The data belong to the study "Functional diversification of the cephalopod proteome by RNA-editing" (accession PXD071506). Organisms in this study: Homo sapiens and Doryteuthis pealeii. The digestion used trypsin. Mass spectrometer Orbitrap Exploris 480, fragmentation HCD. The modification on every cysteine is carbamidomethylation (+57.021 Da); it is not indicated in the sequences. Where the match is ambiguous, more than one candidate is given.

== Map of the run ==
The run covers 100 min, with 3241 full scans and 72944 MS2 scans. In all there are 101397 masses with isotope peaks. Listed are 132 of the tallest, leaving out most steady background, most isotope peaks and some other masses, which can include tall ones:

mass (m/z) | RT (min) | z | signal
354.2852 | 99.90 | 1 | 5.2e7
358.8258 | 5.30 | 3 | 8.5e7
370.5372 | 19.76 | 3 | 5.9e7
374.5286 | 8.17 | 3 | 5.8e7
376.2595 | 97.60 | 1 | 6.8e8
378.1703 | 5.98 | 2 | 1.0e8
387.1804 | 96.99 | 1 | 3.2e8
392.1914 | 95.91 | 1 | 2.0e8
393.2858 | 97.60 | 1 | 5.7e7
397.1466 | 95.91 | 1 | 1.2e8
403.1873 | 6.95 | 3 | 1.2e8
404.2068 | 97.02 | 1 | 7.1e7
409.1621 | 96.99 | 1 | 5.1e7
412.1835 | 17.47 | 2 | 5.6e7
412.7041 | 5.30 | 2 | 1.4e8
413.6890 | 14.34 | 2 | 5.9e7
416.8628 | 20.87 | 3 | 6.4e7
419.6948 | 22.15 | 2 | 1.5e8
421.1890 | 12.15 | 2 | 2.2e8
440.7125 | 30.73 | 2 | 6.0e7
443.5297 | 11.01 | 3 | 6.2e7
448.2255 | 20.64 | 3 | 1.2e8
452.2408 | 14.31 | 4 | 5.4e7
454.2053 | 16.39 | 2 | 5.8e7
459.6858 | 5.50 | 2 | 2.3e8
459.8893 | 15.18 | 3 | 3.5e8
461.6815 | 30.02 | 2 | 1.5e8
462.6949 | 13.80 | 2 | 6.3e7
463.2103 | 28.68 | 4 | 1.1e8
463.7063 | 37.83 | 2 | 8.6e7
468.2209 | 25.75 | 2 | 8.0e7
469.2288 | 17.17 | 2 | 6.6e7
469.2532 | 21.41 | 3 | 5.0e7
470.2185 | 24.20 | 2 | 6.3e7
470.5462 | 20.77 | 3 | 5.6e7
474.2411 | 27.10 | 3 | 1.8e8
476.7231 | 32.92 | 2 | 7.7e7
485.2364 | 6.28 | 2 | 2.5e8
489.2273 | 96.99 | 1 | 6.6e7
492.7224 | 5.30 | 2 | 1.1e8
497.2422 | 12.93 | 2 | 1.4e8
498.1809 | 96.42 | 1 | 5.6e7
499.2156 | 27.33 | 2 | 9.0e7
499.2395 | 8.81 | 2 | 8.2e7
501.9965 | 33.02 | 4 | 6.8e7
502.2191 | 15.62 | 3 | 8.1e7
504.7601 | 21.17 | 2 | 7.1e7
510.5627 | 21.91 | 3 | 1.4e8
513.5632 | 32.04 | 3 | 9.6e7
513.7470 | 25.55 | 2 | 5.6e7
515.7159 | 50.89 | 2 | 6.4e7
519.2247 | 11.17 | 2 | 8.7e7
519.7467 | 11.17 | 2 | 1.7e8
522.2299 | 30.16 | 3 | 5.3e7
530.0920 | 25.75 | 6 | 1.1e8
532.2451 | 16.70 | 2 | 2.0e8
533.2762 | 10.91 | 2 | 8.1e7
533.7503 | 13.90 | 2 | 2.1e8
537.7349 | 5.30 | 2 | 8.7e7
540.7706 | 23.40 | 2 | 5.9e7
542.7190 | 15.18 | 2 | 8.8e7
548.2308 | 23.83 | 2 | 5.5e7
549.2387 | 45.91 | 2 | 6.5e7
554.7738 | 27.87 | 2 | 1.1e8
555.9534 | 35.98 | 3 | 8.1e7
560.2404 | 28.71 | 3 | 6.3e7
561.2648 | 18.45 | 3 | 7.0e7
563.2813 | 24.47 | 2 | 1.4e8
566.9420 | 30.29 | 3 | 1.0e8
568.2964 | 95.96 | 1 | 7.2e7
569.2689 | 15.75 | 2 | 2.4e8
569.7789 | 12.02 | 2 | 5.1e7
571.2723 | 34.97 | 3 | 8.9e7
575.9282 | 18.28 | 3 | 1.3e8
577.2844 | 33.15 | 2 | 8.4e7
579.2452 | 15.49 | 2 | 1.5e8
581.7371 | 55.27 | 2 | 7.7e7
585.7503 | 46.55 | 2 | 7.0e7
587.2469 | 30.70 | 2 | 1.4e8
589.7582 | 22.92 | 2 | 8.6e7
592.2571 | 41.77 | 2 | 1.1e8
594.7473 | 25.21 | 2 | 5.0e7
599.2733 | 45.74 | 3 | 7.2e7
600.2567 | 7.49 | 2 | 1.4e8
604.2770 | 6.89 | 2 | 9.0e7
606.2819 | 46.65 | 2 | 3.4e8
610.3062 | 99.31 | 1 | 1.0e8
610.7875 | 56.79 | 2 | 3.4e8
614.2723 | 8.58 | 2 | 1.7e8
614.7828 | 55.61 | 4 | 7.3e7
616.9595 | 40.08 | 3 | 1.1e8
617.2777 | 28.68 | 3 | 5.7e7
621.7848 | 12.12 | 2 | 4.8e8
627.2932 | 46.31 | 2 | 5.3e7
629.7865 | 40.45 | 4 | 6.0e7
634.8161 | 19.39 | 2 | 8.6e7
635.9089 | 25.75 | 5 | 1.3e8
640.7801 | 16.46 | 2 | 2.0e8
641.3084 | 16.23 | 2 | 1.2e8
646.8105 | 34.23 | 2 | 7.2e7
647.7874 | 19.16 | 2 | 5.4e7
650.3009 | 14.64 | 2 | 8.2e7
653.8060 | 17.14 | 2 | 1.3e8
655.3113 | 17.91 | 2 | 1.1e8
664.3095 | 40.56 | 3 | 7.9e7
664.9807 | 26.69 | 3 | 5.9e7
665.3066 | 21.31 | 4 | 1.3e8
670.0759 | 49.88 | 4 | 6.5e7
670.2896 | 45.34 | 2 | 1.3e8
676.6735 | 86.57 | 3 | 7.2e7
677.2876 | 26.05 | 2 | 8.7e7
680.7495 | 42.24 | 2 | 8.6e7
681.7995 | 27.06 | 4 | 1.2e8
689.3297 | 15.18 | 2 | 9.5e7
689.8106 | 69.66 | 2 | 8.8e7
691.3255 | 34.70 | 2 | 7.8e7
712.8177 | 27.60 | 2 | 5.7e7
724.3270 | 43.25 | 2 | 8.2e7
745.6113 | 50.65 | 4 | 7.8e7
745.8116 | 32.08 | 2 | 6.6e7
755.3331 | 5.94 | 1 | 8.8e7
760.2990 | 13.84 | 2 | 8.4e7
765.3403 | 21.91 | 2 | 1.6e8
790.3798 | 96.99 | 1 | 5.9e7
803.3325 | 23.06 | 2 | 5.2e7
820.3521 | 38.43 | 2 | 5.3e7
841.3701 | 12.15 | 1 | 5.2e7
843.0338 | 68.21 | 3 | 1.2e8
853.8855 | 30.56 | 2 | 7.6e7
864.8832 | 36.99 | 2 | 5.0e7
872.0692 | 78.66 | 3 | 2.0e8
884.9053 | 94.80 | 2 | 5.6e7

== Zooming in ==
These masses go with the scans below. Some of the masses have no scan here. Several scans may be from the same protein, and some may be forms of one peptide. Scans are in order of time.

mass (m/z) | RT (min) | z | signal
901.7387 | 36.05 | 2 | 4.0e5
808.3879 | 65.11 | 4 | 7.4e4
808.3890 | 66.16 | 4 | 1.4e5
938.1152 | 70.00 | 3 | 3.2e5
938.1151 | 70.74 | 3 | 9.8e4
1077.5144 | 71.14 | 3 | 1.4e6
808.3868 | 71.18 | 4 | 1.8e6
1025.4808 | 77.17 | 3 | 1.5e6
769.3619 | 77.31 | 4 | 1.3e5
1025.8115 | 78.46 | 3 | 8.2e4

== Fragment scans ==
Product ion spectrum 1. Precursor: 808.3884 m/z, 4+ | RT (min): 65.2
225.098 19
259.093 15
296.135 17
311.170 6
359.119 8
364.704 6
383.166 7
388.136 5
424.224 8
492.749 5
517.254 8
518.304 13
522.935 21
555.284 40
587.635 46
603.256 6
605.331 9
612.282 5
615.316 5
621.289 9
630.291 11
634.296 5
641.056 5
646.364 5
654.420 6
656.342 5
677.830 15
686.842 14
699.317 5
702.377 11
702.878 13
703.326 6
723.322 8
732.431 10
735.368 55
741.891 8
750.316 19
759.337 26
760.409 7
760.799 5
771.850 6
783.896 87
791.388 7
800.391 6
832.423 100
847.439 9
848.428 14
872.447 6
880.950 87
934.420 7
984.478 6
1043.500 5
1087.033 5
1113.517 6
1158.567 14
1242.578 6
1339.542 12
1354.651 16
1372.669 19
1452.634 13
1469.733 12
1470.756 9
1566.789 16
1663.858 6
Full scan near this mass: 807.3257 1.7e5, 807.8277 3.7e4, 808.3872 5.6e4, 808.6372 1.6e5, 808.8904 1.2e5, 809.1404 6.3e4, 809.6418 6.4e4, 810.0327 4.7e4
Top candidate: FDKTLS(+79.97)PTEEELPPPPPELADSNQGGTKR, very likely, 85%
From: Discs large (Dlg, A0A8E6P5C4, Doryteuthis pealeii)
Peak annotations: y5 (518.304) | y6 (646.364) | y7 (760.409) | y8 (847.439) | y8^2 (424.224) | y10^2 (517.254) | y13 (1372.669) | y13^2 (686.842) | y14 (1469.733) | y14^2 (735.368) | y15 (1566.789) | y15^2 (783.896) | y15^3 (522.935) | y16 (1663.858) | y16^2 (832.423) | y16^3 (555.284) | y17^2 (880.950) | y17^3 (587.635) | b5 (605.331) | b8-H3PO4 (872.447) | b11-H2O (1339.542) | b11-H3PO4^2 (630.291) | b12-H2O (1452.634) | internal EE (259.093) | internal EEE (388.136) | internal PPPPPE (615.316) | internal PTEEEL (699.317)

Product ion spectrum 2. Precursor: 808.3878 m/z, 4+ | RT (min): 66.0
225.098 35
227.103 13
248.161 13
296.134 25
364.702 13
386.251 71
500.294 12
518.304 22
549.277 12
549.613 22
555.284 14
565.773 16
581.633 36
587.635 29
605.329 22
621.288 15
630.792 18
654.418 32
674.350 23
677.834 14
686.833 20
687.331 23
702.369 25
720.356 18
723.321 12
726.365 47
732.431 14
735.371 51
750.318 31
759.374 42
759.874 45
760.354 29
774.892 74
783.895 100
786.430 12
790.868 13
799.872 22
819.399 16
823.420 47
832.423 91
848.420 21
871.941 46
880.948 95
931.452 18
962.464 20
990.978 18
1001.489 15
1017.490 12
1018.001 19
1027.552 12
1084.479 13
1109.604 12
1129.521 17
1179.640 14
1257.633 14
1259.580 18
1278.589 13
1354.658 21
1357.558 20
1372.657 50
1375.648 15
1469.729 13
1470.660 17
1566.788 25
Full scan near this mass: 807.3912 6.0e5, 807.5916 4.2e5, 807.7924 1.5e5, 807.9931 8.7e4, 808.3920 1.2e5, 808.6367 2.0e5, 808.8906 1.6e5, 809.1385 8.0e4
The same precursor as scan 1. Recurring here: that scan's y14, y14^2, y15, y15^2, y16^2, y16^3, y17^2 and y17^3.
Top candidate: FDKTLS(+79.97)PTEEELPPPPPELADSNQGGTKR, very likely, 85%
From: Discs large (Dlg, A0A8E6P5C4, Doryteuthis pealeii)
Peak annotations: y5 (518.304) | y9 (962.464) | y14 (1469.729) | y14^2 (735.371) | y15 (1566.788) | y15^2 (783.895) | y16^2 (832.423) | y16^3 (555.284) | y17^2 (880.948) | y17^3 (587.635) | b5 (605.329) | b11 (1357.558) | y3-H2O (386.251) | y5-H2O (500.294) | y13-H2O (1354.658) | y13-H2O^2 (677.834) | y14-H2O^2 (726.365) | y15-H2O^2 (774.892) | y16-H2O^2 (823.420) | y17-H2O^2 (871.941) | b6-H3PO4 (674.350) | b9-H3PO4 (1001.489) | b10-H3PO4^2 (565.773) | b11-H3PO4 (1259.580) | internal PE (227.103)

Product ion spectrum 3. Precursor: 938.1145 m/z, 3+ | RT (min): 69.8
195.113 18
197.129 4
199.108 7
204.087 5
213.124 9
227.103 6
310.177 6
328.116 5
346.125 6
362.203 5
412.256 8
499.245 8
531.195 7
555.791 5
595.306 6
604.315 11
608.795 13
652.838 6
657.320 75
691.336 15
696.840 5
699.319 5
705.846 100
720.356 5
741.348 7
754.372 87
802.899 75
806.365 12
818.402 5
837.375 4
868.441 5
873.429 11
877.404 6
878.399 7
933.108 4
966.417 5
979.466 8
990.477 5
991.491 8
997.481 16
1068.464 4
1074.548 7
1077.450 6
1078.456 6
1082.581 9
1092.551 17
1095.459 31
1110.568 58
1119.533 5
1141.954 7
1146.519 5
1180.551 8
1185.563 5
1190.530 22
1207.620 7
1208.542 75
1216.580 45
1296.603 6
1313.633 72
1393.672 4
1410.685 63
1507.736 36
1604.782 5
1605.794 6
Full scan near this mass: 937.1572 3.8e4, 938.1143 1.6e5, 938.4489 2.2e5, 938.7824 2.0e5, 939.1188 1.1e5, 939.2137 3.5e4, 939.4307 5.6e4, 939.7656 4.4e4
Top candidate: KTLS(+79.97)PTEEELPPPPPELADSNQGGTK, very likely, 85%; or KT(+79.97)LSPTEEELPPPPPELADSNQGGTK, long shot, 10%
The site of the modification is ambiguous.
From: Discs large (Dlg, A0A8E6P5C4, Doryteuthis pealeii)
Peak annotations (best match): y4 (362.203) | y7 (691.336) | y8 (806.365) | y9 (877.404) | y10 (990.477) | y11 (1119.533) | y12 (1216.580) | y12^2 (608.795) | y13 (1313.633) | y13^2 (657.320) | y14 (1410.685) | y14^2 (705.846) | y15 (1507.736) | y15^2 (754.372) | y16 (1604.782) | y16^2 (802.899) | b7 (837.375) | b8 (966.417) | b9 (1095.459) | b10 (1208.542) | y13-NH3 (1296.603) | y14-H2O^2 (696.840) | b2-NH3 (213.124) | b4-H3PO4 (412.256) | b8-H3PO4 (868.441) | b9-H3PO4 (997.481) | b9-H2O (1077.450) | b9-H3PO4^2 (499.245) | b10-H3PO4 (1110.568) | b10-H2O (1190.530) | b10-H3PO4^2 (555.791) | b11-H3PO4 (1207.620) | b12-H3PO4^2 (652.838) | b13-H2O^2 (741.348) | a10 (1180.551) | internal PP (195.113) | internal PT (199.108) | internal PE (227.103) | internal PTEEEL (699.319) | b9-H2O M+1 (1078.456) | y16 M+1 (1605.794)

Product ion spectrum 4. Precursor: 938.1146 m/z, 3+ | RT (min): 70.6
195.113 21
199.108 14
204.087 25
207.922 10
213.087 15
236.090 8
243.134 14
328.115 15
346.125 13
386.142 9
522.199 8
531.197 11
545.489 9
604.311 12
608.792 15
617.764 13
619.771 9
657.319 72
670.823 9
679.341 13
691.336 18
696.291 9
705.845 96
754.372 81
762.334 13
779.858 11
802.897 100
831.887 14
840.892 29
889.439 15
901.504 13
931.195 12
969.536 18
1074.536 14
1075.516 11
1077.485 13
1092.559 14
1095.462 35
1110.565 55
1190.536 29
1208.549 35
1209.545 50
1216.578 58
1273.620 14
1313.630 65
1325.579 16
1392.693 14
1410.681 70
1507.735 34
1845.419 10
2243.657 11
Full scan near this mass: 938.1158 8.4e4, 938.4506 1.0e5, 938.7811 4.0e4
Same precursor as scan 3. The peaks in common include that scan's y12^2, y13, y13^2, y14, y14^2, y15, y15^2 and y16^2.
Top candidate: KTLS(+79.97)PTEEELPPPPPELADSNQGGTK, likely, 70%; or KT(+79.97)LSPTEEELPPPPPELADSNQGGTK, long shot, 10%; or KTLSPT(+79.97)EEELPPPPPELADSNQGGTK, long shot, 10%
The site of the modification is ambiguous.
From: Discs large (Dlg, A0A8E6P5C4, Doryteuthis pealeii)
Peak annotations (best match): y7 (691.336) | y12 (1216.578) | y12^2 (608.792) | y13 (1313.630) | y13^2 (657.319) | y14 (1410.681) | y14^2 (705.845) | y15 (1507.735) | y15^2 (754.372) | y16^2 (802.897) | b9 (1095.462) | b10 (1208.549) | b10-H3PO4 (1110.565) | b10-H2O (1190.536) | internal PP (195.113) | internal PT (199.108) | internal EL (243.134) | b10 M+1 (1209.545)

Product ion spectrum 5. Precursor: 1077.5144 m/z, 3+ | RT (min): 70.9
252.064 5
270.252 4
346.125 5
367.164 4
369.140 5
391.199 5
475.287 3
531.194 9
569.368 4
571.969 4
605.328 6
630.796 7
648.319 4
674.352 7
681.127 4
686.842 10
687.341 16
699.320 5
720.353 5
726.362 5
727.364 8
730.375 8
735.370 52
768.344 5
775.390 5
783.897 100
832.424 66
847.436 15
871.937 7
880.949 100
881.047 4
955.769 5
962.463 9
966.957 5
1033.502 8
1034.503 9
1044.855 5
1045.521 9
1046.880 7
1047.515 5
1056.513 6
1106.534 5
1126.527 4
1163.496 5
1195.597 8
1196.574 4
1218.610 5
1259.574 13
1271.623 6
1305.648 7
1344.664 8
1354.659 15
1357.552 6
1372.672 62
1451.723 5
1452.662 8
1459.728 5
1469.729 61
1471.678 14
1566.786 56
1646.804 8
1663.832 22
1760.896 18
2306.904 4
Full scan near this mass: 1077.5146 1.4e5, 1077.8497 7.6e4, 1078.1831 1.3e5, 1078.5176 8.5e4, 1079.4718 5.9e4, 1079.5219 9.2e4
The same neutral mass as scan 2, in a different charge state, but 5 min later. Shared peaks include scan 2's b11, y9, y14, y14^2, y15, y15^2, y16^2 and y17^2.
Top candidate: FDKTLS(+79.97)PTEEELPPPPPELADSNQGGTKR, very likely, 85%
From: Discs large (Dlg, A0A8E6P5C4, Doryteuthis pealeii)
Peak annotations: y8 (847.436) | y9 (962.463) | y10 (1033.502) | y13 (1372.672) | y13^2 (686.842) | y14 (1469.729) | y14^2 (735.370) | y15 (1566.786) | y15^2 (783.897) | y16 (1663.832) | y16^2 (832.424) | y17 (1760.896) | y17^2 (880.949) | b3 (391.199) | b5 (605.328) | b11 (1357.552) | y13-H2O (1354.659) | y14-H2O (1451.723) | y14-H2O^2 (726.362) | y15-NH3^2 (775.390) | y16-NH3 (1646.804) | y17-H2O^2 (871.937) | b6-H3PO4 (674.352) | b11-H3PO4 (1259.574) | b20-NH3^2 (1126.527) | prec-H3PO4^3 (1044.855) | internal PTEEEL (699.320) | y13^2 M+1 (687.341) | y10 M+1 (1034.503)

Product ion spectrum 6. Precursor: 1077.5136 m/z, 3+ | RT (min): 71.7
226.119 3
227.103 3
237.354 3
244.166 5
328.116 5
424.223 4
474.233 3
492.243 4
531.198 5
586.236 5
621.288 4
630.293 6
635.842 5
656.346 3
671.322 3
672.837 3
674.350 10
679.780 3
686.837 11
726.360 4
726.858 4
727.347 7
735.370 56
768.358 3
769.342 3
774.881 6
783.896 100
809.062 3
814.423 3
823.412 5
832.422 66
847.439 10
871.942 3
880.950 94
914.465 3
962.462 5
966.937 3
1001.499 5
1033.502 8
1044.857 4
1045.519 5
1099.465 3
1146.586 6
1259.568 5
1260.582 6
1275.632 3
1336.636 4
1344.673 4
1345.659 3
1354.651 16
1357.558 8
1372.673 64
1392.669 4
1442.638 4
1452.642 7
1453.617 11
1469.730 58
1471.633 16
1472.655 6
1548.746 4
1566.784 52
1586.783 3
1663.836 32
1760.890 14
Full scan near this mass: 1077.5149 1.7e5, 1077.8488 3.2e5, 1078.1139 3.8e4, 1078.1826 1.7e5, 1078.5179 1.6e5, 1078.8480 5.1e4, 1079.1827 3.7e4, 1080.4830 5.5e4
Same precursor as scan 5. Recurring here: scan 5's y14, y14^2, y15, y15^2, y16, y16^2, y17 and y17^2.
Top candidate: FDKTLS(+79.97)PTEEELPPPPPELADSNQGGTKR, very likely, 95%
From: Discs large (Dlg, A0A8E6P5C4, Doryteuthis pealeii)
Peak annotations: y8 (847.439) | y8^2 (424.223) | y9 (962.462) | y10 (1033.502) | y11 (1146.586) | y12 (1275.632) | y13 (1372.673) | y13^2 (686.837) | y14 (1469.730) | y14^2 (735.370) | y15 (1566.784) | y15^2 (783.896) | y16 (1663.836) | y16^2 (832.422) | y17 (1760.890) | y17^2 (880.950) | b4 (492.243) | b9 (1099.465) | b11 (1357.558) | y14-H2O^2 (726.360) | y14-NH3^2 (726.858) | y16-H2O^2 (823.412) | y17-H2O^2 (871.942) | b4-H2O (474.233) | b6-H3PO4 (674.350) | b9-H3PO4 (1001.499) | b11-H3PO4 (1259.568) | b11-H3PO4^2 (630.293) | b12-NH3 (1453.617) | b25-H3PO4^2 (1336.636) | prec-H3PO4^3 (1044.857) | internal PE (227.103) | internal PTEEE (586.236) | b11-H3PO4 M+1 (1260.582)

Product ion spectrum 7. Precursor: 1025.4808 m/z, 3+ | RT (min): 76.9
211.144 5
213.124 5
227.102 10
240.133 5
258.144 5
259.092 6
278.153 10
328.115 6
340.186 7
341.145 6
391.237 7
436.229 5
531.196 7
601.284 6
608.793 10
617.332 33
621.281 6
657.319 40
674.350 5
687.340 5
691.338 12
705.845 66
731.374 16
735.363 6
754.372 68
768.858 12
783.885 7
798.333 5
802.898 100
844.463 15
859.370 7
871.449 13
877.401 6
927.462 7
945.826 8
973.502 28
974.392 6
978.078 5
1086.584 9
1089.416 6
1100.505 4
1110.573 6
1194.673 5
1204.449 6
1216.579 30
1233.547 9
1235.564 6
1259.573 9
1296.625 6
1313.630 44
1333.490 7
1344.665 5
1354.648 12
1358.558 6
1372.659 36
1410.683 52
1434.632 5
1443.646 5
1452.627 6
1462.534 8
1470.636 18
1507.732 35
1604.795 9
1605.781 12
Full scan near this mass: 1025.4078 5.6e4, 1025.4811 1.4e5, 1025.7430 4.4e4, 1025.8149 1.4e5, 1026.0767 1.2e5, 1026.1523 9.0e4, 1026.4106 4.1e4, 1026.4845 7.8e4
Against scan 6, the neutral mass is about 156.10 Da lighter. Shifted by that mass, divided by the ion's charge: scan 6's y8 to 691.338 (y7 here), y10 to 877.401 (y9 here), y13 to 1216.579 (y12 here), y13^2 to 608.793 (y12^2 here), y14 to 1313.630 (y13 here).
Top candidate: FDKTLS(+79.97)PTEEELPPPPPELADSNQGGTK, likely, 75%; or FDKT(+79.97)LSPTEEELPPPPPELADSNQGGTK, long shot, 10%
The site of the modification is ambiguous.
From: Discs large (Dlg, A0A8E6P5C4, Doryteuthis pealeii)
Peak annotations (best match): y7 (691.338) | y9 (877.401) | y12 (1216.579) | y12^2 (608.793) | y13 (1313.630) | y13^2 (657.319) | y14 (1410.683) | y14^2 (705.845) | y15 (1507.732) | y15^2 (754.372) | y16 (1604.795) | y16^2 (802.898) | y23^2 (1235.564) | b12 (1470.636) | b6-H3PO4 (674.350) | b11-H3PO4 (1259.573) | b12-H3PO4 (1372.659) | b12-H2O (1452.627) | b13-H3PO4^2 (735.363) | b14-H3PO4^2 (783.885) | internal LP (211.144) | internal PE (227.102) | internal EE (259.092) | internal ELP (340.186)

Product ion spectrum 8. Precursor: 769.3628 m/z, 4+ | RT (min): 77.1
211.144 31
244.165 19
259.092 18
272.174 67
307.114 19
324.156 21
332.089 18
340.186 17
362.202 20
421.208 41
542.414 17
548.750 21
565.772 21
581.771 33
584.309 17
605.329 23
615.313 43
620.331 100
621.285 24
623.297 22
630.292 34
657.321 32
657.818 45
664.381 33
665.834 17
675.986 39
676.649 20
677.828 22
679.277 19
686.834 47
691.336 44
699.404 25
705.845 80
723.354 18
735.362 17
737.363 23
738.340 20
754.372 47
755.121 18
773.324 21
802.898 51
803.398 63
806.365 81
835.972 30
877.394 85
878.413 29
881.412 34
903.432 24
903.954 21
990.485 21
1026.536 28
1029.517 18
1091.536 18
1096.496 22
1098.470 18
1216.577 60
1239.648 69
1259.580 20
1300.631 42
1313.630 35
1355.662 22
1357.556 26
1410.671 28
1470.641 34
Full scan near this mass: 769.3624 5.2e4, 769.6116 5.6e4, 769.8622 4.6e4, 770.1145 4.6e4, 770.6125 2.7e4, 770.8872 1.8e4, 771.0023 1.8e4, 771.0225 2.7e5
Against scan 6, this peptide measures about 156.10 Da lighter. The peaks in common include that scan's b11. Moved by the same mass: scan 6's y8 to 691.336 (y7 here), y9 to 806.365 (y8 here), y10 to 877.394 (y9 here), y11 to 990.485 (y10 here), y13 to 1216.577 (y12 here).
Top candidate: FDKTLS(+79.97)PTEEELPPPPPELADSNQGGTK, very likely, 85%
From: Discs large (Dlg, A0A8E6P5C4, Doryteuthis pealeii)
Peak annotations: y4 (362.202) | y7 (691.336) | y8 (806.365) | y9 (877.394) | y10 (990.485) | y12 (1216.577) | y13 (1313.630) | y13^2 (657.321) | y14 (1410.671) | y14^2 (705.845) | y15^2 (754.372) | y16^2 (802.898) | b5 (605.329) | b11 (1357.556) | b11^2 (679.277) | b12 (1470.641) | b10-H3PO4^2 (565.772) | b11-H3PO4 (1259.580) | b11-H3PO4^2 (630.292) | b12-H3PO4^2 (686.834) | b13-H3PO4^2 (735.362) | internal LP (211.144) | internal EE (259.092) | internal PPE (324.156) | internal ELP (340.186) | internal PPPE (421.208) | internal PPPPPE (615.313) | y13^2 M+1 (657.818) | y16^2 M+1 (803.398)

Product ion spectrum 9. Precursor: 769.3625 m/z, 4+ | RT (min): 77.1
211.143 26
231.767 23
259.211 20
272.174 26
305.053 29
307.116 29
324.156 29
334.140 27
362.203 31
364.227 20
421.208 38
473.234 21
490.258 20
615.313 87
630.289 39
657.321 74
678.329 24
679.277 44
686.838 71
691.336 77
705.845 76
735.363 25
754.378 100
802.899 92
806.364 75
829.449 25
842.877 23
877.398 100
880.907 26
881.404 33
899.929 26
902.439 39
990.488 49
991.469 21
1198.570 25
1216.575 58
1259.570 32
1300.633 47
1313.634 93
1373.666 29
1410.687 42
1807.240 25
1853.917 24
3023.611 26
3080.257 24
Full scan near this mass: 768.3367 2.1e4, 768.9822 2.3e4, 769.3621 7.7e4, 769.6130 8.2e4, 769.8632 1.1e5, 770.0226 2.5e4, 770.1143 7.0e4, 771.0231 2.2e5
Same precursor as scan 8 and at about the same time. Recurring here: that scan's y10, y12, y13, y13^2, y14, y14^2, y15^2 and y16^2.
Top candidate: FDKTLS(+79.97)PTEEELPPPPPELADSNQGGTK, likely, 80%; or FDKT(+79.97)LSPTEEELPPPPPELADSNQGGTK, long shot, 5%
The site of the modification is ambiguous.
From: Discs large (Dlg, A0A8E6P5C4, Doryteuthis pealeii)
Peak annotations (best match): y4 (362.203) | y5 (490.258) | y7 (691.336) | y8 (806.364) | y9 (877.398) | y10 (990.488) | y12 (1216.575) | y13 (1313.634) | y13^2 (657.321) | y14 (1410.687) | y14^2 (705.845) | y15^2 (754.378) | y16^2 (802.899) | b11^2 (679.277) | b15^2 (881.404) | y5-NH3 (473.234) | y12-H2O (1198.570) | b11-H3PO4 (1259.570) | b11-H3PO4^2 (630.289) | b12-H3PO4^2 (686.838) | b13-H3PO4^2 (735.363) | internal LP (211.143) | internal PPE (324.156) | internal PPPE (421.208) | internal PPPPPE (615.313)

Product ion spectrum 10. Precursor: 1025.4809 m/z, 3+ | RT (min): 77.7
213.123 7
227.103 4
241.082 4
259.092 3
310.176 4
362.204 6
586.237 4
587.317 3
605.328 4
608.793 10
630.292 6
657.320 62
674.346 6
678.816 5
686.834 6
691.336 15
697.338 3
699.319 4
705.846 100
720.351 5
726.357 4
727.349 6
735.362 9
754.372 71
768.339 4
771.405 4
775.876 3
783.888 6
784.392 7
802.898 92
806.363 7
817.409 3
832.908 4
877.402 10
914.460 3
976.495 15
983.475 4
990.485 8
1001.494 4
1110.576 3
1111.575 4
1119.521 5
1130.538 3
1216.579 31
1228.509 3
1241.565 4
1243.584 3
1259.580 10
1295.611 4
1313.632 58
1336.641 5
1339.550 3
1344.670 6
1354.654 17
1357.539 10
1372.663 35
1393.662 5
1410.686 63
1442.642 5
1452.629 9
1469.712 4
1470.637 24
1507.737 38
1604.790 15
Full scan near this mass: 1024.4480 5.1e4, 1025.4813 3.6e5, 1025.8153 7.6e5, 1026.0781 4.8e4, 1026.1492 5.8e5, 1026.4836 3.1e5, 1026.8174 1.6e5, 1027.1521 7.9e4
Same neutral mass as scan 8, at another charge. The peaks in common include scan 8's y10, y12, y13, y13^2, y14, y14^2, y15^2 and y16^2.
Top candidate: FDKTLS(+79.97)PTEEELPPPPPELADSNQGGTK, very likely, 95%
From: Discs large (Dlg, A0A8E6P5C4, Doryteuthis pealeii)
Peak annotations: y4 (362.204) | y7 (691.336) | y8 (806.363) | y9 (877.402) | y10 (990.485) | y11 (1119.521) | y12 (1216.579) | y12^2 (608.793) | y13 (1313.632) | y13^2 (657.320) | y14 (1410.686) | y14^2 (705.846) | y15 (1507.737) | y15^2 (754.372) | y16 (1604.790) | y16^2 (802.898) | b5 (605.328) | b10 (1228.509) | b12 (1470.637) | y13-H2O (1295.611) | y14-NH3 (1393.662) | y14-NH3^2 (697.338) | b5-H2O (587.317) | b6-H3PO4 (674.346) | b7-H3PO4 (771.405) | b9-H3PO4 (1001.494) | b10-H3PO4 (1130.538) | b11-H3PO4 (1259.580) | b11-H2O (1339.550) | b11-H3PO4^2 (630.292) | b12-H3PO4 (1372.663) | b12-H2O (1452.629) | b12-H3PO4^2 (686.834) | b13-H3PO4 (1469.712) | b13-H3PO4^2 (735.362) | b14-H3PO4^2 (783.888) | b25-H3PO4^2 (1336.641) | a12 (1442.642) | internal PE (227.103) | internal EE-H2O (241.082) | internal EE (259.092) | internal PTEEE (586.237) | internal PTEEEL (699.319) | b14-H3PO4^2 M+1 (784.392)

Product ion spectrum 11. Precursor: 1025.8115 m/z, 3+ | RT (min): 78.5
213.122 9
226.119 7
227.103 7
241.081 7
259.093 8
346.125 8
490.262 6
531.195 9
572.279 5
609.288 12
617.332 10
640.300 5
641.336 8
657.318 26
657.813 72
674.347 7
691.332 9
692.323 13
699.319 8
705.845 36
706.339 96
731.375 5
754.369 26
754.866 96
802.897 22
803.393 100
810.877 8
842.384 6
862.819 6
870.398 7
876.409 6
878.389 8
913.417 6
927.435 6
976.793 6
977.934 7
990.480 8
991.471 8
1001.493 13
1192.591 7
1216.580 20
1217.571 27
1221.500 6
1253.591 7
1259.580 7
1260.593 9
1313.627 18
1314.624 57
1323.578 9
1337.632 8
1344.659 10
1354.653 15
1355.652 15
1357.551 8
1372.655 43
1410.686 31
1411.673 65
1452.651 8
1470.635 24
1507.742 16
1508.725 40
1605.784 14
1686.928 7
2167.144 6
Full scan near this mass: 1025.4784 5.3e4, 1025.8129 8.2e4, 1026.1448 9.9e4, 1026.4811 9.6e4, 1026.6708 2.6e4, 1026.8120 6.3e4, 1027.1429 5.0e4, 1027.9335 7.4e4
Top candidate: FDKT(+79.97)LSPTEEELPPPPPELADSN(+0.98)QGGTK, toss-up, 40%; or FDKTLS(+79.97)PTEEELPPPPPELADSNQGGTK isolated at M+1, long shot, 35%; or FDKT(+79.97)LSPTEEELPPPPPELADSNQGGTK isolated at M+1, long shot, 10%
From: Discs large (Dlg, A0A8E6P5C4, Doryteuthis pealeii)
Peak annotations (best match): y5 (490.262) | y7 (692.323) | y9 (878.389) | y10 (991.471) | y12 (1217.571) | y12^2 (609.288) | y13 (1314.624) | y13^2 (657.813) | y14 (1411.673) | y14^2 (706.339) | y15 (1508.725) | y15^2 (754.866) | y16 (1605.784) | y16^2 (803.393) | y27^3 (976.793) | b11 (1357.551) | b12 (1470.635) | b6-H3PO4 (674.347) | b9-H3PO4 (1001.493) | b11-H3PO4 (1259.580) | b12-H3PO4 (1372.655) | internal PE (227.103) | internal EE-H2O (241.081) | internal EE (259.093) | internal PTEEEL (699.319) | b11-H3PO4 M+1 (1260.593)

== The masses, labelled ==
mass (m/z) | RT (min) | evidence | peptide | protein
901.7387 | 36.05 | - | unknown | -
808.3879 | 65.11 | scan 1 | FDKTLS(+79.97)PTEEELPPPPPELADSNQGGTKR | Dlg
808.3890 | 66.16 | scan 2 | FDKTLS(+79.97)PTEEELPPPPPELADSNQGGTKR | Dlg
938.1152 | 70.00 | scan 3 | KTLS(+79.97)PTEEELPPPPPELADSNQGGTK (site uncertain) | Dlg
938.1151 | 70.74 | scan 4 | KTLS(+79.97)PTEEELPPPPPELADSNQGGTK (site uncertain) | Dlg
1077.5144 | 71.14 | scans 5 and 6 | FDKTLS(+79.97)PTEEELPPPPPELADSNQGGTKR | Dlg
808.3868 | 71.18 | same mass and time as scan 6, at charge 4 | FDKTLS(+79.97)PTEEELPPPPPELADSNQGGTKR | Dlg
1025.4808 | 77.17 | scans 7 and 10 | FDKTLS(+79.97)PTEEELPPPPPELADSNQGGTK | Dlg
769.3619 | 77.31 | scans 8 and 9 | FDKTLS(+79.97)PTEEELPPPPPELADSNQGGTK | Dlg
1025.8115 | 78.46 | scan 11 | FDKT(+79.97)LSPTEEELPPPPPELADSN(+0.98)QGGTK (modification uncertain) | Dlg

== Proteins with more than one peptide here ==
- Scans 1, 2, 3, 4, 5, 6, 7, 8, 9, 10 and 11: 3 peptides of Discs large (Dlg, A0A8E6P5C4, Doryteuthis pealeii). These scans cover residues 94-122 of its 497 residues.